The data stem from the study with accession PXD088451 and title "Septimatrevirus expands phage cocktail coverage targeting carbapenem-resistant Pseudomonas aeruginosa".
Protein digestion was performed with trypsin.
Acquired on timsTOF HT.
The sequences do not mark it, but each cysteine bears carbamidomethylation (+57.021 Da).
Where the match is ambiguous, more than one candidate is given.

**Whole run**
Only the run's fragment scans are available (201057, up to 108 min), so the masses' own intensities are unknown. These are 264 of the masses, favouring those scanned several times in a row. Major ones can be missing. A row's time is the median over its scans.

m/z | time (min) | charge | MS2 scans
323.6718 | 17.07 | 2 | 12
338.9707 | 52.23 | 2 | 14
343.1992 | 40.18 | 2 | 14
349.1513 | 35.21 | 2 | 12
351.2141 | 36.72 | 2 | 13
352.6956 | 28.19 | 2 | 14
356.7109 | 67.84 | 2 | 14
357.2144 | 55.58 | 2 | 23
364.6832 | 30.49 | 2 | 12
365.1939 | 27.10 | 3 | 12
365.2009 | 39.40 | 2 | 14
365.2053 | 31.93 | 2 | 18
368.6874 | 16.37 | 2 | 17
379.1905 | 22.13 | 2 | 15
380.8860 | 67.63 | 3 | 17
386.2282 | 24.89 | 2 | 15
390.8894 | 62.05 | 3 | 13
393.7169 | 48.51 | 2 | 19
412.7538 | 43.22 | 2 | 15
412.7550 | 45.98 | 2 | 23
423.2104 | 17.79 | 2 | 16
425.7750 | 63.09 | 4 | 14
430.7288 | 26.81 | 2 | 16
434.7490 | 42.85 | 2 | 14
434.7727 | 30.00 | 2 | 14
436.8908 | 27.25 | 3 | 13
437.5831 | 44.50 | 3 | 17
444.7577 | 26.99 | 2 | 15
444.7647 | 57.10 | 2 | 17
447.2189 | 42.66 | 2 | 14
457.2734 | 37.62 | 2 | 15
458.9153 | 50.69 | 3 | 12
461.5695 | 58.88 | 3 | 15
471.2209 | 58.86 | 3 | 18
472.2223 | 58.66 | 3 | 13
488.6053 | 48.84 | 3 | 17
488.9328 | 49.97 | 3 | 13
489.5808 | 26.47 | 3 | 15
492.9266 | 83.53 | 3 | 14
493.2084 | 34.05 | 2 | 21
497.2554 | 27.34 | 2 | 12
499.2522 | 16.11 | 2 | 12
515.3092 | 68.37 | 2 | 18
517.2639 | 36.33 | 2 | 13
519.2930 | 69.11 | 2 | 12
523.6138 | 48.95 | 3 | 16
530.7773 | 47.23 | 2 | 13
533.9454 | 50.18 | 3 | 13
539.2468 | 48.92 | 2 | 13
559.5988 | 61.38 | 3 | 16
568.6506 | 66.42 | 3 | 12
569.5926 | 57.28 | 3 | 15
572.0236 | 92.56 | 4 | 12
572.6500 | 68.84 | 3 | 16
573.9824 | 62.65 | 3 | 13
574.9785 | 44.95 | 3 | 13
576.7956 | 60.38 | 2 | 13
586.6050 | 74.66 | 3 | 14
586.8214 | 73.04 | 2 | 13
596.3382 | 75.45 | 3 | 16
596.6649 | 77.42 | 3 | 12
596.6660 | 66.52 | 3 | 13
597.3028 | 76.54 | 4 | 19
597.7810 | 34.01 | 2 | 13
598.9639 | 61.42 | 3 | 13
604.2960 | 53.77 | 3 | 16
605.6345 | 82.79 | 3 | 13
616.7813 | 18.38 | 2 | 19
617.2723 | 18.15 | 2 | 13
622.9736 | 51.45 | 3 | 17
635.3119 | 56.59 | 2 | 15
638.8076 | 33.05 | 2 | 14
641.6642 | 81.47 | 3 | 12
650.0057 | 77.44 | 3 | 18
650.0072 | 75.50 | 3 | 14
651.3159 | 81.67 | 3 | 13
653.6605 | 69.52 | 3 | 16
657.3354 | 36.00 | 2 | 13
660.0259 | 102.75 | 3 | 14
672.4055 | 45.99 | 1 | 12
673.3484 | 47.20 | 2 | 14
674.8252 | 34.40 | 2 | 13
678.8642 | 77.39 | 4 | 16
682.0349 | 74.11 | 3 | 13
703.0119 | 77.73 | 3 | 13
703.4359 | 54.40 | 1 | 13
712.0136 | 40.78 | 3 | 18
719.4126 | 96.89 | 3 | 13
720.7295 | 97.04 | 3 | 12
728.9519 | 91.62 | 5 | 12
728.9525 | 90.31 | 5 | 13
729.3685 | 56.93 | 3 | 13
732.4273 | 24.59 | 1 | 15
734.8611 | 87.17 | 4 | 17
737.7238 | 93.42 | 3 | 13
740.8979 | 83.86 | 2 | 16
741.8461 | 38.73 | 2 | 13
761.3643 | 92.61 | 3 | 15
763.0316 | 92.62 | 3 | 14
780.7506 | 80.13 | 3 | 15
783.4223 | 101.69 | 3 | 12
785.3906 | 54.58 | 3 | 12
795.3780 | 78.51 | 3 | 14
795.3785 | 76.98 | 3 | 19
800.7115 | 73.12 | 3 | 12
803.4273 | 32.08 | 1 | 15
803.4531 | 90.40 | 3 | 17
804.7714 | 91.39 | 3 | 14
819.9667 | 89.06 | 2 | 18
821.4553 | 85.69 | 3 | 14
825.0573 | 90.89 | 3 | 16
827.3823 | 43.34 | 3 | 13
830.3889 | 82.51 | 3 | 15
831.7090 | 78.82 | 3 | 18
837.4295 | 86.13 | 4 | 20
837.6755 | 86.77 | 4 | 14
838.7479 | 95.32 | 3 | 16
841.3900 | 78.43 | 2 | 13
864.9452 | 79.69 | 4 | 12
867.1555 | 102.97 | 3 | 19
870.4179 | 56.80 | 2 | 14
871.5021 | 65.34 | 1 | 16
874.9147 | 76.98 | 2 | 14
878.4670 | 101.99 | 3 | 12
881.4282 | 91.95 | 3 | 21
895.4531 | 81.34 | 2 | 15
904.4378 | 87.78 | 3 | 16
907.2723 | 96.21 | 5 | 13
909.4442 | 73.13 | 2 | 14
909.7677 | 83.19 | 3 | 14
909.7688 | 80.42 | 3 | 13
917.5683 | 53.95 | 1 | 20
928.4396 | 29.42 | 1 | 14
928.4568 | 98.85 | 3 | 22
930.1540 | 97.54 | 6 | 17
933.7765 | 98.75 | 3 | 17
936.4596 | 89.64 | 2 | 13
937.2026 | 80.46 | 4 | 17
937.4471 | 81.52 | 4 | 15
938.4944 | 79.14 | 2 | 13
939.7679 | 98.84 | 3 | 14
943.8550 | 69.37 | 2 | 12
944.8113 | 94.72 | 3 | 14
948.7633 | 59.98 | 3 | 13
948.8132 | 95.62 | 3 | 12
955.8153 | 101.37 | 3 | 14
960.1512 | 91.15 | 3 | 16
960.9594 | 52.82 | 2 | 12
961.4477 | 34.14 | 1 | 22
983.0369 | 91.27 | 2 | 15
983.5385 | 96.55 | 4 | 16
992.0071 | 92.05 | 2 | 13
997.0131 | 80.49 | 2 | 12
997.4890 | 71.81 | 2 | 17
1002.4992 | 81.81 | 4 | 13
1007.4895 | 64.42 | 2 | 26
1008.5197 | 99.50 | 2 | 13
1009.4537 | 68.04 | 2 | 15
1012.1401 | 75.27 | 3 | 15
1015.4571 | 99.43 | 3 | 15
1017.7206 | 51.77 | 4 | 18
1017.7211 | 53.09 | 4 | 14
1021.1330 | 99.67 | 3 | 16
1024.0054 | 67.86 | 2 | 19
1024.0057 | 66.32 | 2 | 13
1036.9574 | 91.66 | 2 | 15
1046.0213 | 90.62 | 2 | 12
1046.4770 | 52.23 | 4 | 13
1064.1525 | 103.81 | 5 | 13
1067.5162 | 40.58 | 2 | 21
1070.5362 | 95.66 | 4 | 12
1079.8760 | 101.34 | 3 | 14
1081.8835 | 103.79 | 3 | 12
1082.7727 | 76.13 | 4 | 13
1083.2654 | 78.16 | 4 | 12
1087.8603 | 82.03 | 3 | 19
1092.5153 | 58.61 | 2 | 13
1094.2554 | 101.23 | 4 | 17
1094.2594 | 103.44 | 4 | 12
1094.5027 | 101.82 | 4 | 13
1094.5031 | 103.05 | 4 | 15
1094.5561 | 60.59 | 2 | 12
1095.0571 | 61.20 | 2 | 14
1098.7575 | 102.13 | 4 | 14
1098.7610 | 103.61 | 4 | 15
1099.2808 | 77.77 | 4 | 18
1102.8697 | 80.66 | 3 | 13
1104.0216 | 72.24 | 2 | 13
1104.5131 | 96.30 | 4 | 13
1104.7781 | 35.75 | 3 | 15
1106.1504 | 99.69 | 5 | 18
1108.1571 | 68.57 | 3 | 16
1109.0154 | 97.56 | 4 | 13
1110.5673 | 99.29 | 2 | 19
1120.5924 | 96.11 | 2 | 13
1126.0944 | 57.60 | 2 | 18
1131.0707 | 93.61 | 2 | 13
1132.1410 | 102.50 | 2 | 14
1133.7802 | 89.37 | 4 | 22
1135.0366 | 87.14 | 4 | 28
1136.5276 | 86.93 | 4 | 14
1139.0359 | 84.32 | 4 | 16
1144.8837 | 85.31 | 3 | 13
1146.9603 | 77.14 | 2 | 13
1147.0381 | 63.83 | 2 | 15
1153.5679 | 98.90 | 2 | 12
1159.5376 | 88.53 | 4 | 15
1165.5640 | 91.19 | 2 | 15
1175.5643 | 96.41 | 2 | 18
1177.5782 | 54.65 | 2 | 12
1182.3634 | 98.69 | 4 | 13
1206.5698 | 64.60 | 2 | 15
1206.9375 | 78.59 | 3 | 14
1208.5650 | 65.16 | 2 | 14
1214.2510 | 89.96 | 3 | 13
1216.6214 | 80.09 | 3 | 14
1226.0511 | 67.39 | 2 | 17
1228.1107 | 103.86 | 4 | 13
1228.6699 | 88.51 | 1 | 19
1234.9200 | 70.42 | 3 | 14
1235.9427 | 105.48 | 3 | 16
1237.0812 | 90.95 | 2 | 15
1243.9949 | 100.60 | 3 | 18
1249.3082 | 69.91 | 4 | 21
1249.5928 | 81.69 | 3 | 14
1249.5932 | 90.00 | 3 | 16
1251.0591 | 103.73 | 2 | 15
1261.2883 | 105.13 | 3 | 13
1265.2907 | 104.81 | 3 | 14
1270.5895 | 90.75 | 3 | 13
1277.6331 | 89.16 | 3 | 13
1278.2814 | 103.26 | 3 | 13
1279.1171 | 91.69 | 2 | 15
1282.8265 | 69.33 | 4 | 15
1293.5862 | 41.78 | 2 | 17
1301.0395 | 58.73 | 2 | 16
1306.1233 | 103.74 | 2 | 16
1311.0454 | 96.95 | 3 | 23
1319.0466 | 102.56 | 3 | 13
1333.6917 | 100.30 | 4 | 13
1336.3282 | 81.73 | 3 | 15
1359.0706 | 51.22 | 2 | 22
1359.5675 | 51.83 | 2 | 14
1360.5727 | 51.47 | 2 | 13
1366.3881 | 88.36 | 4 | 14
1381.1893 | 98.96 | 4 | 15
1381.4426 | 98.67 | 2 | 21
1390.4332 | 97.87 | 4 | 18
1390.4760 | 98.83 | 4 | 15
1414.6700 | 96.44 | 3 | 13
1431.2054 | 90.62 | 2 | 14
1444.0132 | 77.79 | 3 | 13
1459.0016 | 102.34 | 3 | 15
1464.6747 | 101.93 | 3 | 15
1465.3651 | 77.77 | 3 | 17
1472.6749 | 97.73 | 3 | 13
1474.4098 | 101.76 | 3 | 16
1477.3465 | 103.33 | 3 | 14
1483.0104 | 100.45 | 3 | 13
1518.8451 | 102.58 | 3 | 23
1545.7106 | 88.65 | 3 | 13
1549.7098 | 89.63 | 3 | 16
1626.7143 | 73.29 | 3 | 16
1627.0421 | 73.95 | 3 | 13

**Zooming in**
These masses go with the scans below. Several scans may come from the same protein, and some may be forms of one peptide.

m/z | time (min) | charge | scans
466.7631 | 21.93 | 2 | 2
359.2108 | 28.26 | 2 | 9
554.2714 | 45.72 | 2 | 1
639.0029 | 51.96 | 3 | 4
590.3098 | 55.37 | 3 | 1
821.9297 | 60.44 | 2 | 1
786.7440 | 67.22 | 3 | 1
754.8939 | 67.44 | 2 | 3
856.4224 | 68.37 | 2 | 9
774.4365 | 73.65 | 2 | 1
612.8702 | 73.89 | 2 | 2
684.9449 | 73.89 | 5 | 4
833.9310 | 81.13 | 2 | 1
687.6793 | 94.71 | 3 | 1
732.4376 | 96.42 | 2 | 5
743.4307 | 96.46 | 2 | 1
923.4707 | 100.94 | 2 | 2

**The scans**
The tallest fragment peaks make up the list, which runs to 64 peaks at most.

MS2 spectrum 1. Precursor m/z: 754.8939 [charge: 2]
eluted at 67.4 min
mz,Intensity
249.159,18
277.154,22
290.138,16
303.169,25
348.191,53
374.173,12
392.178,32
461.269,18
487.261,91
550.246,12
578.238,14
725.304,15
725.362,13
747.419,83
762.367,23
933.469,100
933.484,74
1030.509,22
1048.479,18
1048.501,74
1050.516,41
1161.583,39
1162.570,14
Proposed sequence: AIYIDGEFISQPR (probable, 90%)
Ions assigned: 249.159 internal IY-CO; 277.154 internal IY; 348.191 b(3); 392.178 internal YID; 461.269 b(4); 487.261 y(4); 747.419 y(6); 762.367 b(7); 933.484 y(8); 1030.509 y(9)-H2O; 1048.501 y(9); 1161.583 y(10)

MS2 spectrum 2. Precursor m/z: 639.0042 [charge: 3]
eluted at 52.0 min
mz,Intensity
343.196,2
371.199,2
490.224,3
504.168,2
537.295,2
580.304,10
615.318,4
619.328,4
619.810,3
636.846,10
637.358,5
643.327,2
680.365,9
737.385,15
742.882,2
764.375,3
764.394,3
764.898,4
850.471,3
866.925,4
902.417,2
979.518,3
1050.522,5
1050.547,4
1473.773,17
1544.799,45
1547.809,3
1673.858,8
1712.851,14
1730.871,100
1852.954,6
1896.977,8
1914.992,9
Proposed sequence: ALGEANSLSITAETRPER (probable, 90%)
Ions assigned: 343.196 a(4); 371.199 b(4); 580.304 y(10)++; 615.318 y(17)+++; 636.846 y(11)++; 680.365 y(12)++; 737.385 y(13)++; 764.394 y(14)-NH3++; 764.898 y(14)-NH3++ isotope; 1473.773 y(13); 1544.799 y(14); 1673.858 y(15); 1712.851 y(16)-H2O; 1730.871 y(16); 1914.992 precursor

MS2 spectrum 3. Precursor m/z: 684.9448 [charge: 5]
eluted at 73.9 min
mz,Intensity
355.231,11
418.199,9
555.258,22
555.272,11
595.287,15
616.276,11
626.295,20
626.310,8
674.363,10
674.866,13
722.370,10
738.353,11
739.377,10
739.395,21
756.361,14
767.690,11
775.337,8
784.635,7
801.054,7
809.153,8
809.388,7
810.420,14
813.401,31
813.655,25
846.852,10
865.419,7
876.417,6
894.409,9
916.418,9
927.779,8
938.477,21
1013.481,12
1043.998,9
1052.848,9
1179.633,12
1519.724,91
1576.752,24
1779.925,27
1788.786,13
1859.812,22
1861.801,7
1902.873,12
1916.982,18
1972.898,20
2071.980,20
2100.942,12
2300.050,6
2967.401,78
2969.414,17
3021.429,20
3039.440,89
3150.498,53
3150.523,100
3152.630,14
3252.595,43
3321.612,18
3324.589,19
Proposed sequence: VAVIAGEDQHFAEHHGFDLPAIQQALAHNER (confident, 99%)
Ions assigned: 418.199 y(3); 555.258 y(4); 626.295 y(5); 674.363 y(12)++; 674.866 y(12)++ isotope; 722.370 y(6)-NH3; 739.377 y(6); 801.054 y(21)+++; 810.420 y(7); 927.779 y(24)+++; 938.477 y(8); 1013.481 y(27)+++; 1179.633 y(10); 1519.724 y(27)++; 1779.925 y(16); 1916.982 y(17); 2967.401 y(26); 3021.429 y(27)-NH3; 3321.612 y(30)

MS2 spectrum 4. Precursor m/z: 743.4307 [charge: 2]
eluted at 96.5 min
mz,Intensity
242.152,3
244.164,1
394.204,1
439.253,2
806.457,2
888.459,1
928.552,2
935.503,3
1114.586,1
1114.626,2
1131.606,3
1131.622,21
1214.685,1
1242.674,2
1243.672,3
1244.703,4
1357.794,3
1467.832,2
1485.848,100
Proposed sequence: GALLPVELIWQPK + a sodium ion in place of a proton (+21.982 Da) (site open) (probable, 90%)
Ions assigned: 242.152 b(3); 244.164 y(2); 928.552 b(9); 935.503 y(7); 1114.586 y(9)-NH3; 1114.626 b(10); 1131.622 y(9); 1242.674 b(11); 1243.672 b(11) isotope; 1244.703 y(10); 1357.794 y(11); 1485.848 precursor

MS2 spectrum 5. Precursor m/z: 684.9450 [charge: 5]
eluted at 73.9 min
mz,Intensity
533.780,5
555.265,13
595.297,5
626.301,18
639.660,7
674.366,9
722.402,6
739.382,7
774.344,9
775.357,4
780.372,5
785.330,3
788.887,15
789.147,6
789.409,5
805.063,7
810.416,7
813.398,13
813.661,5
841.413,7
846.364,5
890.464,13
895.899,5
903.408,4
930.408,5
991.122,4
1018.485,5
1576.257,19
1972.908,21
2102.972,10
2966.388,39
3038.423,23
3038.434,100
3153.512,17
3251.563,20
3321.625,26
Same precursor as scan 3 and at about the same time. Recurring here: scan 3's y(4), y(5), y(6), y(7), y(12)++ and y(30).
Proposed sequence: VAVIAGEDQHFAEHHGFDLPAIQQALAHNER (probable, 90%)
Ions assigned: 533.780 y(9)++; 555.265 y(4); 626.301 y(5); 639.660 y(17)+++; 674.366 y(12)++; 722.402 y(13)-NH3++; 739.382 y(6); 810.416 y(7); 890.464 y(16)++; 1576.257 y(28)++; 3038.423 y(27); 3321.625 y(30)

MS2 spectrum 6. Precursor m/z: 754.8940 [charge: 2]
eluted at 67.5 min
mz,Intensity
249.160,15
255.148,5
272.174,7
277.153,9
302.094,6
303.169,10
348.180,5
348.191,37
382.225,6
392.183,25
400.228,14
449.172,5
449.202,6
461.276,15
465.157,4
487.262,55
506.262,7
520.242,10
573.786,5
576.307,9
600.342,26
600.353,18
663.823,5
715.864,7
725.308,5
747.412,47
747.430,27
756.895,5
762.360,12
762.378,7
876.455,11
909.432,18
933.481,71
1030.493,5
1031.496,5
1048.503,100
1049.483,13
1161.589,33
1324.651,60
Same precursor as scan 1 and at about the same time. The peaks in common include that scan's b(3), b(4), b(7), y(4), y(6), y(8), y(9) and y(10).
Proposed sequence: AIYIDGEFISQPR (confident, 99%)
Ions assigned: 249.160 internal IY-CO; 255.148 y(2)-NH3; 272.174 y(2); 277.153 internal IY; 348.191 b(3); 392.183 internal YID; 400.228 y(3); 449.202 internal YIDG; 461.276 b(4); 487.262 y(4); 576.307 b(5); 600.342 y(5); 747.412 y(6); 762.360 b(7); 876.455 y(7); 909.432 b(8); 933.481 y(8); 1030.493 y(9)-H2O; 1031.496 y(9)-H2O isotope; 1048.503 y(9); 1161.589 y(10); 1324.651 y(11)

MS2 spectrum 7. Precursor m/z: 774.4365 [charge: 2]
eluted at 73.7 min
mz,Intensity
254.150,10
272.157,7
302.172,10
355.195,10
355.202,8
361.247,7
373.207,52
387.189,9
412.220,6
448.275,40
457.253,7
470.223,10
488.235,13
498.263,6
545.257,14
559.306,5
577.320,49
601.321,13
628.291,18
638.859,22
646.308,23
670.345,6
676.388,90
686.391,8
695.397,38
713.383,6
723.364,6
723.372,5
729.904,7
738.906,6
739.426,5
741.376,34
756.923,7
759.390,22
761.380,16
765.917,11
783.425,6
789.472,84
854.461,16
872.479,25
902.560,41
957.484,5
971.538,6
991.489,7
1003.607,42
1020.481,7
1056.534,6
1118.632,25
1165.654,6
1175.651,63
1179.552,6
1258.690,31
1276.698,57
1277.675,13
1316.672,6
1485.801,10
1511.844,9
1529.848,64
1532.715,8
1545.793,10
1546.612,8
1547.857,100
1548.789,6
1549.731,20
Proposed sequence: ASITGDTLIVESITK (confident, 99%)
Ions assigned: 254.150 b(3)-H2O; 272.157 b(3); 302.172 internal SIT; 355.195 b(4)-H2O; 361.247 y(3); 373.207 b(4); 387.189 internal ITGD; 412.220 b(5)-H2O; 448.275 y(4); 545.257 b(6); 559.306 y(5)-H2O; 577.320 y(5); 628.291 b(7)-H2O; 638.859 y(12)++; 646.308 b(7); 676.388 y(6); 686.391 y(13)-H2O++; 695.397 y(13)++; 729.904 y(14)-H2O++; 738.906 y(14)++; 741.376 b(8)-H2O; 759.390 b(8); 765.917 precursor-NH3++; 789.472 y(7); 854.461 b(9)-H2O; 872.479 b(9); 902.560 y(8); 971.538 b(10); 1003.607 y(9); 1118.632 y(10); 1175.651 y(11); 1258.690 y(12)-H2O; 1276.698 y(12); 1547.857 precursor

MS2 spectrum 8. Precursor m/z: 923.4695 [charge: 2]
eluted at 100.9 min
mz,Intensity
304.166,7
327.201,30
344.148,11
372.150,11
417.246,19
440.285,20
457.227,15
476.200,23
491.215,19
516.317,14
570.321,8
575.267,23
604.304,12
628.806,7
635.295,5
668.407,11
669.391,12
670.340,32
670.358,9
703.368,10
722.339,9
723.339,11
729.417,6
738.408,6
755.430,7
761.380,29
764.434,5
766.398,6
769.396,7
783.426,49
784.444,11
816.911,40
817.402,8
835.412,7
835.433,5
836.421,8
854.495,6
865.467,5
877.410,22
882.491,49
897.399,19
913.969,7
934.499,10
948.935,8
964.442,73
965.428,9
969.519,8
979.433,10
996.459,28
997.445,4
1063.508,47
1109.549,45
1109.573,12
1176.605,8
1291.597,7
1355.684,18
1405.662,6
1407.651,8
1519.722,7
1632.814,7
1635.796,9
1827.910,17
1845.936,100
Proposed sequence: NVLLDDLVSDMDVIER (confident, 99%)
Ions assigned: 304.166 y(2); 327.201 b(3); 344.148 internal LDD; 417.246 y(3); 440.285 b(4); 457.227 internal LLDD; 516.317 y(4); 670.340 b(6); 755.430 a(7); 766.398 b(7)-NH3; 783.426 b(7); 816.911 y(14)++; 854.495 a(8); 865.467 b(8)-NH3; 877.410 y(7); 882.491 b(8); 964.442 y(8); 969.519 b(9); 1063.508 y(9); 1176.605 y(10); 1519.722 y(13); 1632.814 y(14); 1845.936 precursor

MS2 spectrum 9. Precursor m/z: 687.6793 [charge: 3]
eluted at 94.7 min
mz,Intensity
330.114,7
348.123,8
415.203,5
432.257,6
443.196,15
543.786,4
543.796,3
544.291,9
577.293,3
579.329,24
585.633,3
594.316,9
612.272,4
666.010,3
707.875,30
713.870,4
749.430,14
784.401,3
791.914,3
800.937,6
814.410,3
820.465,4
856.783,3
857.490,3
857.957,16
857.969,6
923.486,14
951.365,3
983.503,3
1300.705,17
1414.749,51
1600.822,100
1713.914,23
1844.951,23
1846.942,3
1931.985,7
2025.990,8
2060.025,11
Proposed sequence: ESMIWNLTHEAGIFSLGR (confident, 99%)
Ions assigned: 330.114 b(3)-H2O; 348.123 b(3); 432.257 y(4); 443.196 b(4)-H2O; 543.786 y(10)++; 579.329 y(5); 594.316 y(11)++; 612.272 b(10)-H2O++; 707.875 y(13)++; 749.430 y(7); 791.914 y(14)-H2O++; 820.465 y(8); 1300.705 y(12); 1414.749 y(13); 1600.822 y(14); 1713.914 y(15); 1844.951 y(16); 1931.985 y(17)

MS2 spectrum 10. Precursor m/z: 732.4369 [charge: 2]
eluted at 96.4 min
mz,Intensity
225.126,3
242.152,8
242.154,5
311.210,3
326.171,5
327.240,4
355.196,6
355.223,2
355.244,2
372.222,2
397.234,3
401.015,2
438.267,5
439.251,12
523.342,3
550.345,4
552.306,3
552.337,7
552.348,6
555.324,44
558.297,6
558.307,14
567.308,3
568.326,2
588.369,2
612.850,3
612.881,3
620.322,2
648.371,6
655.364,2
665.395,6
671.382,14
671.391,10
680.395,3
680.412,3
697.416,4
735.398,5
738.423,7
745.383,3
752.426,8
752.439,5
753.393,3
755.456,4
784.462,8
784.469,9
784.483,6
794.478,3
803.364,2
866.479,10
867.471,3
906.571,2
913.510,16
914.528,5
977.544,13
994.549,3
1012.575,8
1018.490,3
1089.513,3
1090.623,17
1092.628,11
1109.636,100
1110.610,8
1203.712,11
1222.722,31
Against scan 4, this peptide measures about 21.99 Da lighter. Recurring here: that scan's b(3). Moved by the same mass: scan 4's b(9) to 906.571, b(10) to 1092.628, y(7) to 913.510, y(9) to 1109.636, y(10) to 1222.722.
Proposed sequence: GALLPVELIWQPK (confident, 99%)
Ions assigned: 242.152 b(3); 326.171 internal PVE; 355.196 y(3)-NH3; 372.222 y(3); 552.337 internal PVELI; 555.324 y(9)++; 558.307 y(4); 671.391 y(5); 680.395 b(7); 738.423 internal PVELIW; 784.469 y(6); 906.571 b(9); 913.510 y(7); 1012.575 y(8); 1092.628 b(10); 1109.636 y(9); 1222.722 y(10)

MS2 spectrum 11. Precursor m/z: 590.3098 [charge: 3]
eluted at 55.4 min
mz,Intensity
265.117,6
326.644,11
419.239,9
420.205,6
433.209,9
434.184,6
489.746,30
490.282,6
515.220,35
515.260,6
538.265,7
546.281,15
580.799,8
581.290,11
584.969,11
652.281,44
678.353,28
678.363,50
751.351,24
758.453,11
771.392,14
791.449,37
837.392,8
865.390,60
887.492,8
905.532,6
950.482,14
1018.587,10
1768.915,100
Proposed sequence: RQDDHVNIISTAPFR (confident, 99%)
Ions assigned: 326.644 b(5)++; 419.239 y(3); 489.746 b(8)++; 490.282 y(4); 515.220 b(4); 546.281 b(9)++; 580.799 b(10)-H2O++; 581.290 b(10)-NH3++; 652.281 b(5); 678.353 y(6); 751.351 b(6); 791.449 y(7); 837.392 a(7); 865.390 b(7); 887.492 y(8)-NH3; 1018.587 y(9); 1768.915 precursor

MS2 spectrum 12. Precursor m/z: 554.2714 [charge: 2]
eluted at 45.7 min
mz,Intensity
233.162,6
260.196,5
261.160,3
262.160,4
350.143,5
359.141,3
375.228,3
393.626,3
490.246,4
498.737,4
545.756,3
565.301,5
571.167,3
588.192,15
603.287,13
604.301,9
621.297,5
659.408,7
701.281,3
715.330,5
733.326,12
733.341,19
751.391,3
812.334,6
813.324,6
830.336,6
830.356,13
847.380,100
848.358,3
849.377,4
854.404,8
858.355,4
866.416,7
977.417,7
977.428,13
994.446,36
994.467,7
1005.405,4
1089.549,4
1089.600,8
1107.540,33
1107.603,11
Proposed sequence: LFNENDDLK (confident, 99%)
Ions assigned: 233.162 a(2); 260.196 y(2); 261.160 b(2); 375.228 y(3); 490.246 y(4); 545.756 precursor-NH3++; 604.301 y(5); 715.330 y(6)-H2O; 733.326 b(6); 733.341 y(6); 830.336 b(7)-H2O; 830.356 y(7)-NH3; 847.380 y(7); 848.358 b(7); 977.417 y(8)-NH3; 994.446 y(8); 1107.540 precursor

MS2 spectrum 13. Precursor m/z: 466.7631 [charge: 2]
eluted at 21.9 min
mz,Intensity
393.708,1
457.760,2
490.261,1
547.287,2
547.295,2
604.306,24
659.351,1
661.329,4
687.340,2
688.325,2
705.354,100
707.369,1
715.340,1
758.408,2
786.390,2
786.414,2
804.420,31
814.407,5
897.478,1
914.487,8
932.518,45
Proposed sequence: KVTGGLSDR (confident, 99%)
Ions assigned: 393.708 y(8)-H2O++; 457.760 precursor-H2O++; 490.261 y(4); 547.287 y(5); 604.306 y(6); 687.340 y(7)-H2O; 688.325 y(7)-NH3; 705.354 y(7); 758.408 b(8); 786.414 y(8)-H2O; 804.420 y(8); 932.518 precursor

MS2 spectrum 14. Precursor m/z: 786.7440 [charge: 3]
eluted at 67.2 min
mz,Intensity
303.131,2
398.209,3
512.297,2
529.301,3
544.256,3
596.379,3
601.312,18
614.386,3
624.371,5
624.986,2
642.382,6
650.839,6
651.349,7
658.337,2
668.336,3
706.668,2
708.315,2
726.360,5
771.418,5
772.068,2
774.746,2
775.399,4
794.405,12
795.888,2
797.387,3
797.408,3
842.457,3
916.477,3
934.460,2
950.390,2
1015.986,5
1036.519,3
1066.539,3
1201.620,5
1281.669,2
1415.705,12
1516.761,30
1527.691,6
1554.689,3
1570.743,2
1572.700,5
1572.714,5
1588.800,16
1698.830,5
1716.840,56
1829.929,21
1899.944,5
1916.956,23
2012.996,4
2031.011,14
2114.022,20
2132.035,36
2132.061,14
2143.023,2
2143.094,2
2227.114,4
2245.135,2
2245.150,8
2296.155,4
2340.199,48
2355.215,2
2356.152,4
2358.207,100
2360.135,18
Proposed sequence: LLTNSLEATDVPAVHAGYAPYR (confident, 99%)
Ions assigned: 303.131 internal TNS; 529.301 b(5); 601.312 y(11)++; 614.386 a(6); 624.371 b(6)-H2O; 642.382 b(6); 650.839 y(12)++; 726.360 y(6); 771.418 b(7); 794.405 y(15)++; 797.387 y(7); 842.457 b(8); 934.460 y(8); 1015.986 y(19)++; 1066.539 y(20)++; 1201.620 y(11); 1415.705 y(13); 1516.761 y(14); 1570.743 y(15)-NH3; 1698.830 y(16)-H2O; 1716.840 y(16); 1829.929 y(17); 1899.944 y(18)-NH3; 1916.956 y(18); 2012.996 y(19)-H2O; 2031.011 y(19); 2114.022 y(20)-H2O; 2132.035 y(20); 2227.114 y(21)-H2O; 2245.135 y(21); 2358.207 precursor

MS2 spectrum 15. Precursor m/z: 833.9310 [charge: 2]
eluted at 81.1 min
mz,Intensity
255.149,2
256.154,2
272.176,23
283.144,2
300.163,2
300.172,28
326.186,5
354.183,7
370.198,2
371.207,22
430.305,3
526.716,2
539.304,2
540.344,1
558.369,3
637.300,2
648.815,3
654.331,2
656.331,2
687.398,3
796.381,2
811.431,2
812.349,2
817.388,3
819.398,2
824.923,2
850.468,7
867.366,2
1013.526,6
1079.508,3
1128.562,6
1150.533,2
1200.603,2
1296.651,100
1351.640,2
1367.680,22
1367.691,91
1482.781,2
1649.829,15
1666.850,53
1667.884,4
Proposed sequence: WIAPADYYEQLVAK (confident, 99%)
Ions assigned: 272.176 a(2); 300.172 b(2); 371.207 b(3); 430.305 y(4); 539.304 b(5); 558.369 y(5); 648.815 y(11)++; 654.331 b(6); 687.398 y(6); 817.388 b(7); 824.923 precursor-H2O++; 850.468 y(7); 1013.526 y(8); 1128.562 y(9); 1296.651 y(11); 1367.680 y(12); 1666.850 precursor

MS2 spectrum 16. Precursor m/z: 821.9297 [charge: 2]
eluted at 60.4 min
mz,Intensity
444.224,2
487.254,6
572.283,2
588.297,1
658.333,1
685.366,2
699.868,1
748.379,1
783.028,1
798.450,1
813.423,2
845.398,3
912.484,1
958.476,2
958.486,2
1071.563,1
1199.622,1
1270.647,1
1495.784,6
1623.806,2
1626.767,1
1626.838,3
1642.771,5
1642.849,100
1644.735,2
Proposed sequence: FPQAQIIDAATPENK (confident, 99%)
Ions assigned: 444.224 b(4); 487.254 y(4); 572.283 b(5); 588.297 y(5); 685.366 b(6); 699.868 y(13)++; 748.379 y(14)++; 798.450 b(7); 813.423 precursor-NH3++; 845.398 y(8); 958.486 y(9); 1071.563 y(10); 1199.622 y(11); 1270.647 y(12); 1495.784 y(14); 1642.849 precursor

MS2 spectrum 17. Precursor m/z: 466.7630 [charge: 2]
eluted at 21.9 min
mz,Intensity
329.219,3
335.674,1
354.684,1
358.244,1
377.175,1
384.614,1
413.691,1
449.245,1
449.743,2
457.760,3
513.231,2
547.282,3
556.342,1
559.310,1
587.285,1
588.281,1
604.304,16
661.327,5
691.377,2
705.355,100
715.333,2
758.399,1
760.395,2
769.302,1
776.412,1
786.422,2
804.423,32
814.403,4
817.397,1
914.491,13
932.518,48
The same precursor as scan 13 and at about the same time. The peaks in common include that scan's b(8), y(5), y(6), y(7) and y(8).
Proposed sequence: KVTGGLSDR (confident, 99%)
Ions assigned: 329.219 b(3); 377.175 y(3); 457.760 precursor-H2O++; 547.282 y(5); 556.342 b(6); 587.285 y(6)-NH3; 604.304 y(6); 705.355 y(7); 758.399 b(8); 786.422 y(8)-H2O; 804.423 y(8); 932.518 precursor

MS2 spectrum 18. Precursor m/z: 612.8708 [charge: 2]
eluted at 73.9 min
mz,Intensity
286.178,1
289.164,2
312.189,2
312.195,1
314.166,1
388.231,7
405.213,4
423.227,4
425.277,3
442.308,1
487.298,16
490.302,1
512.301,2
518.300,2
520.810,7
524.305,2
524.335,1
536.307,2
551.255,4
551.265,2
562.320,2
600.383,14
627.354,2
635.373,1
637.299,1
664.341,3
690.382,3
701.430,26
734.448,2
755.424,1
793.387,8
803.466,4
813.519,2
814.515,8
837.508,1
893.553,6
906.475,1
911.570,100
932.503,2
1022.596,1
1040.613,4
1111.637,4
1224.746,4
Proposed sequence: LAEPLTLVVGGR (confident, 99%)
Ions assigned: 286.178 a(3); 289.164 y(3); 312.189 internal PLT; 314.166 b(3); 388.231 y(4); 425.277 internal PLTL; 487.298 y(5); 512.301 y(10)-NH3++; 520.810 y(10)++; 524.305 b(5); 600.383 y(6); 701.430 y(7); 814.515 y(8); 837.508 b(8); 893.553 y(9)-H2O; 911.570 y(9); 1022.596 y(10)-H2O; 1040.613 y(10); 1111.637 y(11)

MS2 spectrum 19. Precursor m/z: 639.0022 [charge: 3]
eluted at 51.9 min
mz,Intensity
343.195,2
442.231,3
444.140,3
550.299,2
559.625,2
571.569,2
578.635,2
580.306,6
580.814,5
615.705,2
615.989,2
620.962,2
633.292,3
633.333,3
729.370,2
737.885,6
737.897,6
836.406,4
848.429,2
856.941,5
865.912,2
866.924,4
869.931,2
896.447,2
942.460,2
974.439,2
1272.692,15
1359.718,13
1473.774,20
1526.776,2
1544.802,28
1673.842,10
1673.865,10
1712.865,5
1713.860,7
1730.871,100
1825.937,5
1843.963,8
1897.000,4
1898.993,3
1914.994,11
The same precursor as scan 2 and at about the same time. Recurring here: scan 2's y(10)++, y(13), y(14), y(15) and y(16).
Proposed sequence: ALGEANSLSITAETRPER (probable, 90%)
Ions assigned: 442.231 b(5); 580.306 y(10)++; 633.333 precursor-NH3+++; 856.941 y(16)-H2O++; 942.460 y(8)-NH3; 1272.692 y(11); 1359.718 y(12); 1473.774 y(13); 1526.776 y(14)-H2O; 1544.802 y(14); 1673.842 y(15); 1712.865 y(16)-H2O; 1713.860 y(16)-NH3; 1730.871 y(16); 1825.937 y(17)-H2O; 1843.963 y(17); 1914.994 precursor

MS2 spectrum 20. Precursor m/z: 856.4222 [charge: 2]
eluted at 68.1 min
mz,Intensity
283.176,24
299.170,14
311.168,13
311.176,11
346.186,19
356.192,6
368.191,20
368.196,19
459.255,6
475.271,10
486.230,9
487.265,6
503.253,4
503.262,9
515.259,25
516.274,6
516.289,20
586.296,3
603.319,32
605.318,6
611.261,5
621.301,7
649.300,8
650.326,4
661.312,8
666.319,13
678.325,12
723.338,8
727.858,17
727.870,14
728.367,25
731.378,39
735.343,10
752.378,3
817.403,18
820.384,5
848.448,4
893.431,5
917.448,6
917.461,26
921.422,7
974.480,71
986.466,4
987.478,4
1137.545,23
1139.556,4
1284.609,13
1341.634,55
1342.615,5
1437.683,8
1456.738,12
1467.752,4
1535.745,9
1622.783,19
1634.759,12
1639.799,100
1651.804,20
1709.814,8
Proposed sequence: unidentified

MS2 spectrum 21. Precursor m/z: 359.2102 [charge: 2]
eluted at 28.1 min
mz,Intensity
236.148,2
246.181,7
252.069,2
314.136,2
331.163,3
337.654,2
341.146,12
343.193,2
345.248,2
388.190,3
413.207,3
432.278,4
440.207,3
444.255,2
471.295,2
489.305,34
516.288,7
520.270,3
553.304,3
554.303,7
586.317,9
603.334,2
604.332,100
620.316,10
Proposed sequence: IDGSVVK (confident, 99%)
Ions assigned: 236.148 y(5)-H2O++; 246.181 y(2); 345.248 y(3); 432.278 y(4); 471.295 y(5)-H2O; 489.305 y(5); 553.304 b(6)-H2O; 586.317 y(6)-H2O; 604.332 y(6)

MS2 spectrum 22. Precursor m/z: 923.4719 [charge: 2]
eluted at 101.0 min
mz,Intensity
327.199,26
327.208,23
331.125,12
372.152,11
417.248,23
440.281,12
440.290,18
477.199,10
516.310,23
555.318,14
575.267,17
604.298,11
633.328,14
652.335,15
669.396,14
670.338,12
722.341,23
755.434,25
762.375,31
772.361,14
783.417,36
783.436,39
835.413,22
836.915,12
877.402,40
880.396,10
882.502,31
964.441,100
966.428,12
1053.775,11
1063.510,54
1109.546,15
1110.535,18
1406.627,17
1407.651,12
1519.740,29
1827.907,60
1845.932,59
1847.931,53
Same precursor as scan 8 and at about the same time. The peaks in common include that scan's b(7), b(8), y(3), y(4), y(7), y(8), y(9) and y(13).
Proposed sequence: NVLLDDLVSDMDVIER (confident, 99%)
Ions assigned: 327.199 b(3); 417.248 y(3); 440.290 b(4); 516.310 y(4); 555.318 b(5); 652.335 b(6)-H2O; 670.338 b(6); 755.434 a(7); 762.375 y(6); 783.417 b(7); 877.402 y(7); 882.502 b(8); 964.441 y(8); 1063.510 y(9); 1406.627 y(12); 1519.740 y(13); 1845.932 precursor

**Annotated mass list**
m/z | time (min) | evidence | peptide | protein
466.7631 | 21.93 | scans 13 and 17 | KVTGGLSDR | Uncharacterized protein (A0A6M4BCY8)
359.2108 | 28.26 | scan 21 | IDGSVVK | -
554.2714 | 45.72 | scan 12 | LFNENDDLK | -
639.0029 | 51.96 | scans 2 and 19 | ALGEANSLSITAETRPER | -
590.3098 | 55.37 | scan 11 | RQDDHVNIISTAPFR | a variant or close relative of Uncharacterized protein (A0A6M4BCY8)
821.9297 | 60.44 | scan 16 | FPQAQIIDAATPENK | Uncharacterized protein (A0A6M4BCY8)
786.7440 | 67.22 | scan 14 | LLTNSLEATDVPAVHAGYAPYR | -
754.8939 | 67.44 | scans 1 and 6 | AIYIDGEFISQPR | Uncharacterized protein (A0A6M4BCY8)
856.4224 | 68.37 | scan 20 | unlabelled | -
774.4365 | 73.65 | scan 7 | ASITGDTLIVESITK | Uncharacterized protein (A0A6M4BCY8)
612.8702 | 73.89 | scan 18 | LAEPLTLVVGGR | -
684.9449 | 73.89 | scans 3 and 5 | VAVIAGEDQHFAEHHGFDLPAIQQALAHNER | -
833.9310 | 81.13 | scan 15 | WIAPADYYEQLVAK | Uncharacterized protein (A0A6M4BCY8)
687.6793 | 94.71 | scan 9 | ESMIWNLTHEAGIFSLGR | Uncharacterized protein (A0A6M4BCY8)
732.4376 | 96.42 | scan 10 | GALLPVELIWQPK | -
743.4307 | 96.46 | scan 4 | GALLPVELIWQPK and a sodium ion in place of a proton (+21.982 Da), position not fixed by the fragments | -
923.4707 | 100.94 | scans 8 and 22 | NVLLDDLVSDMDVIER | Uncharacterized protein (A0A6M4BCY8)

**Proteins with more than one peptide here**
- Scans 1, 6, 7, 8, 9, 11, 13, 15, 16, 17 and 22: 8 peptides of Uncharacterized protein (A0A6M4BCY8, Pseudomonas phage Epa15) or of its close relatives.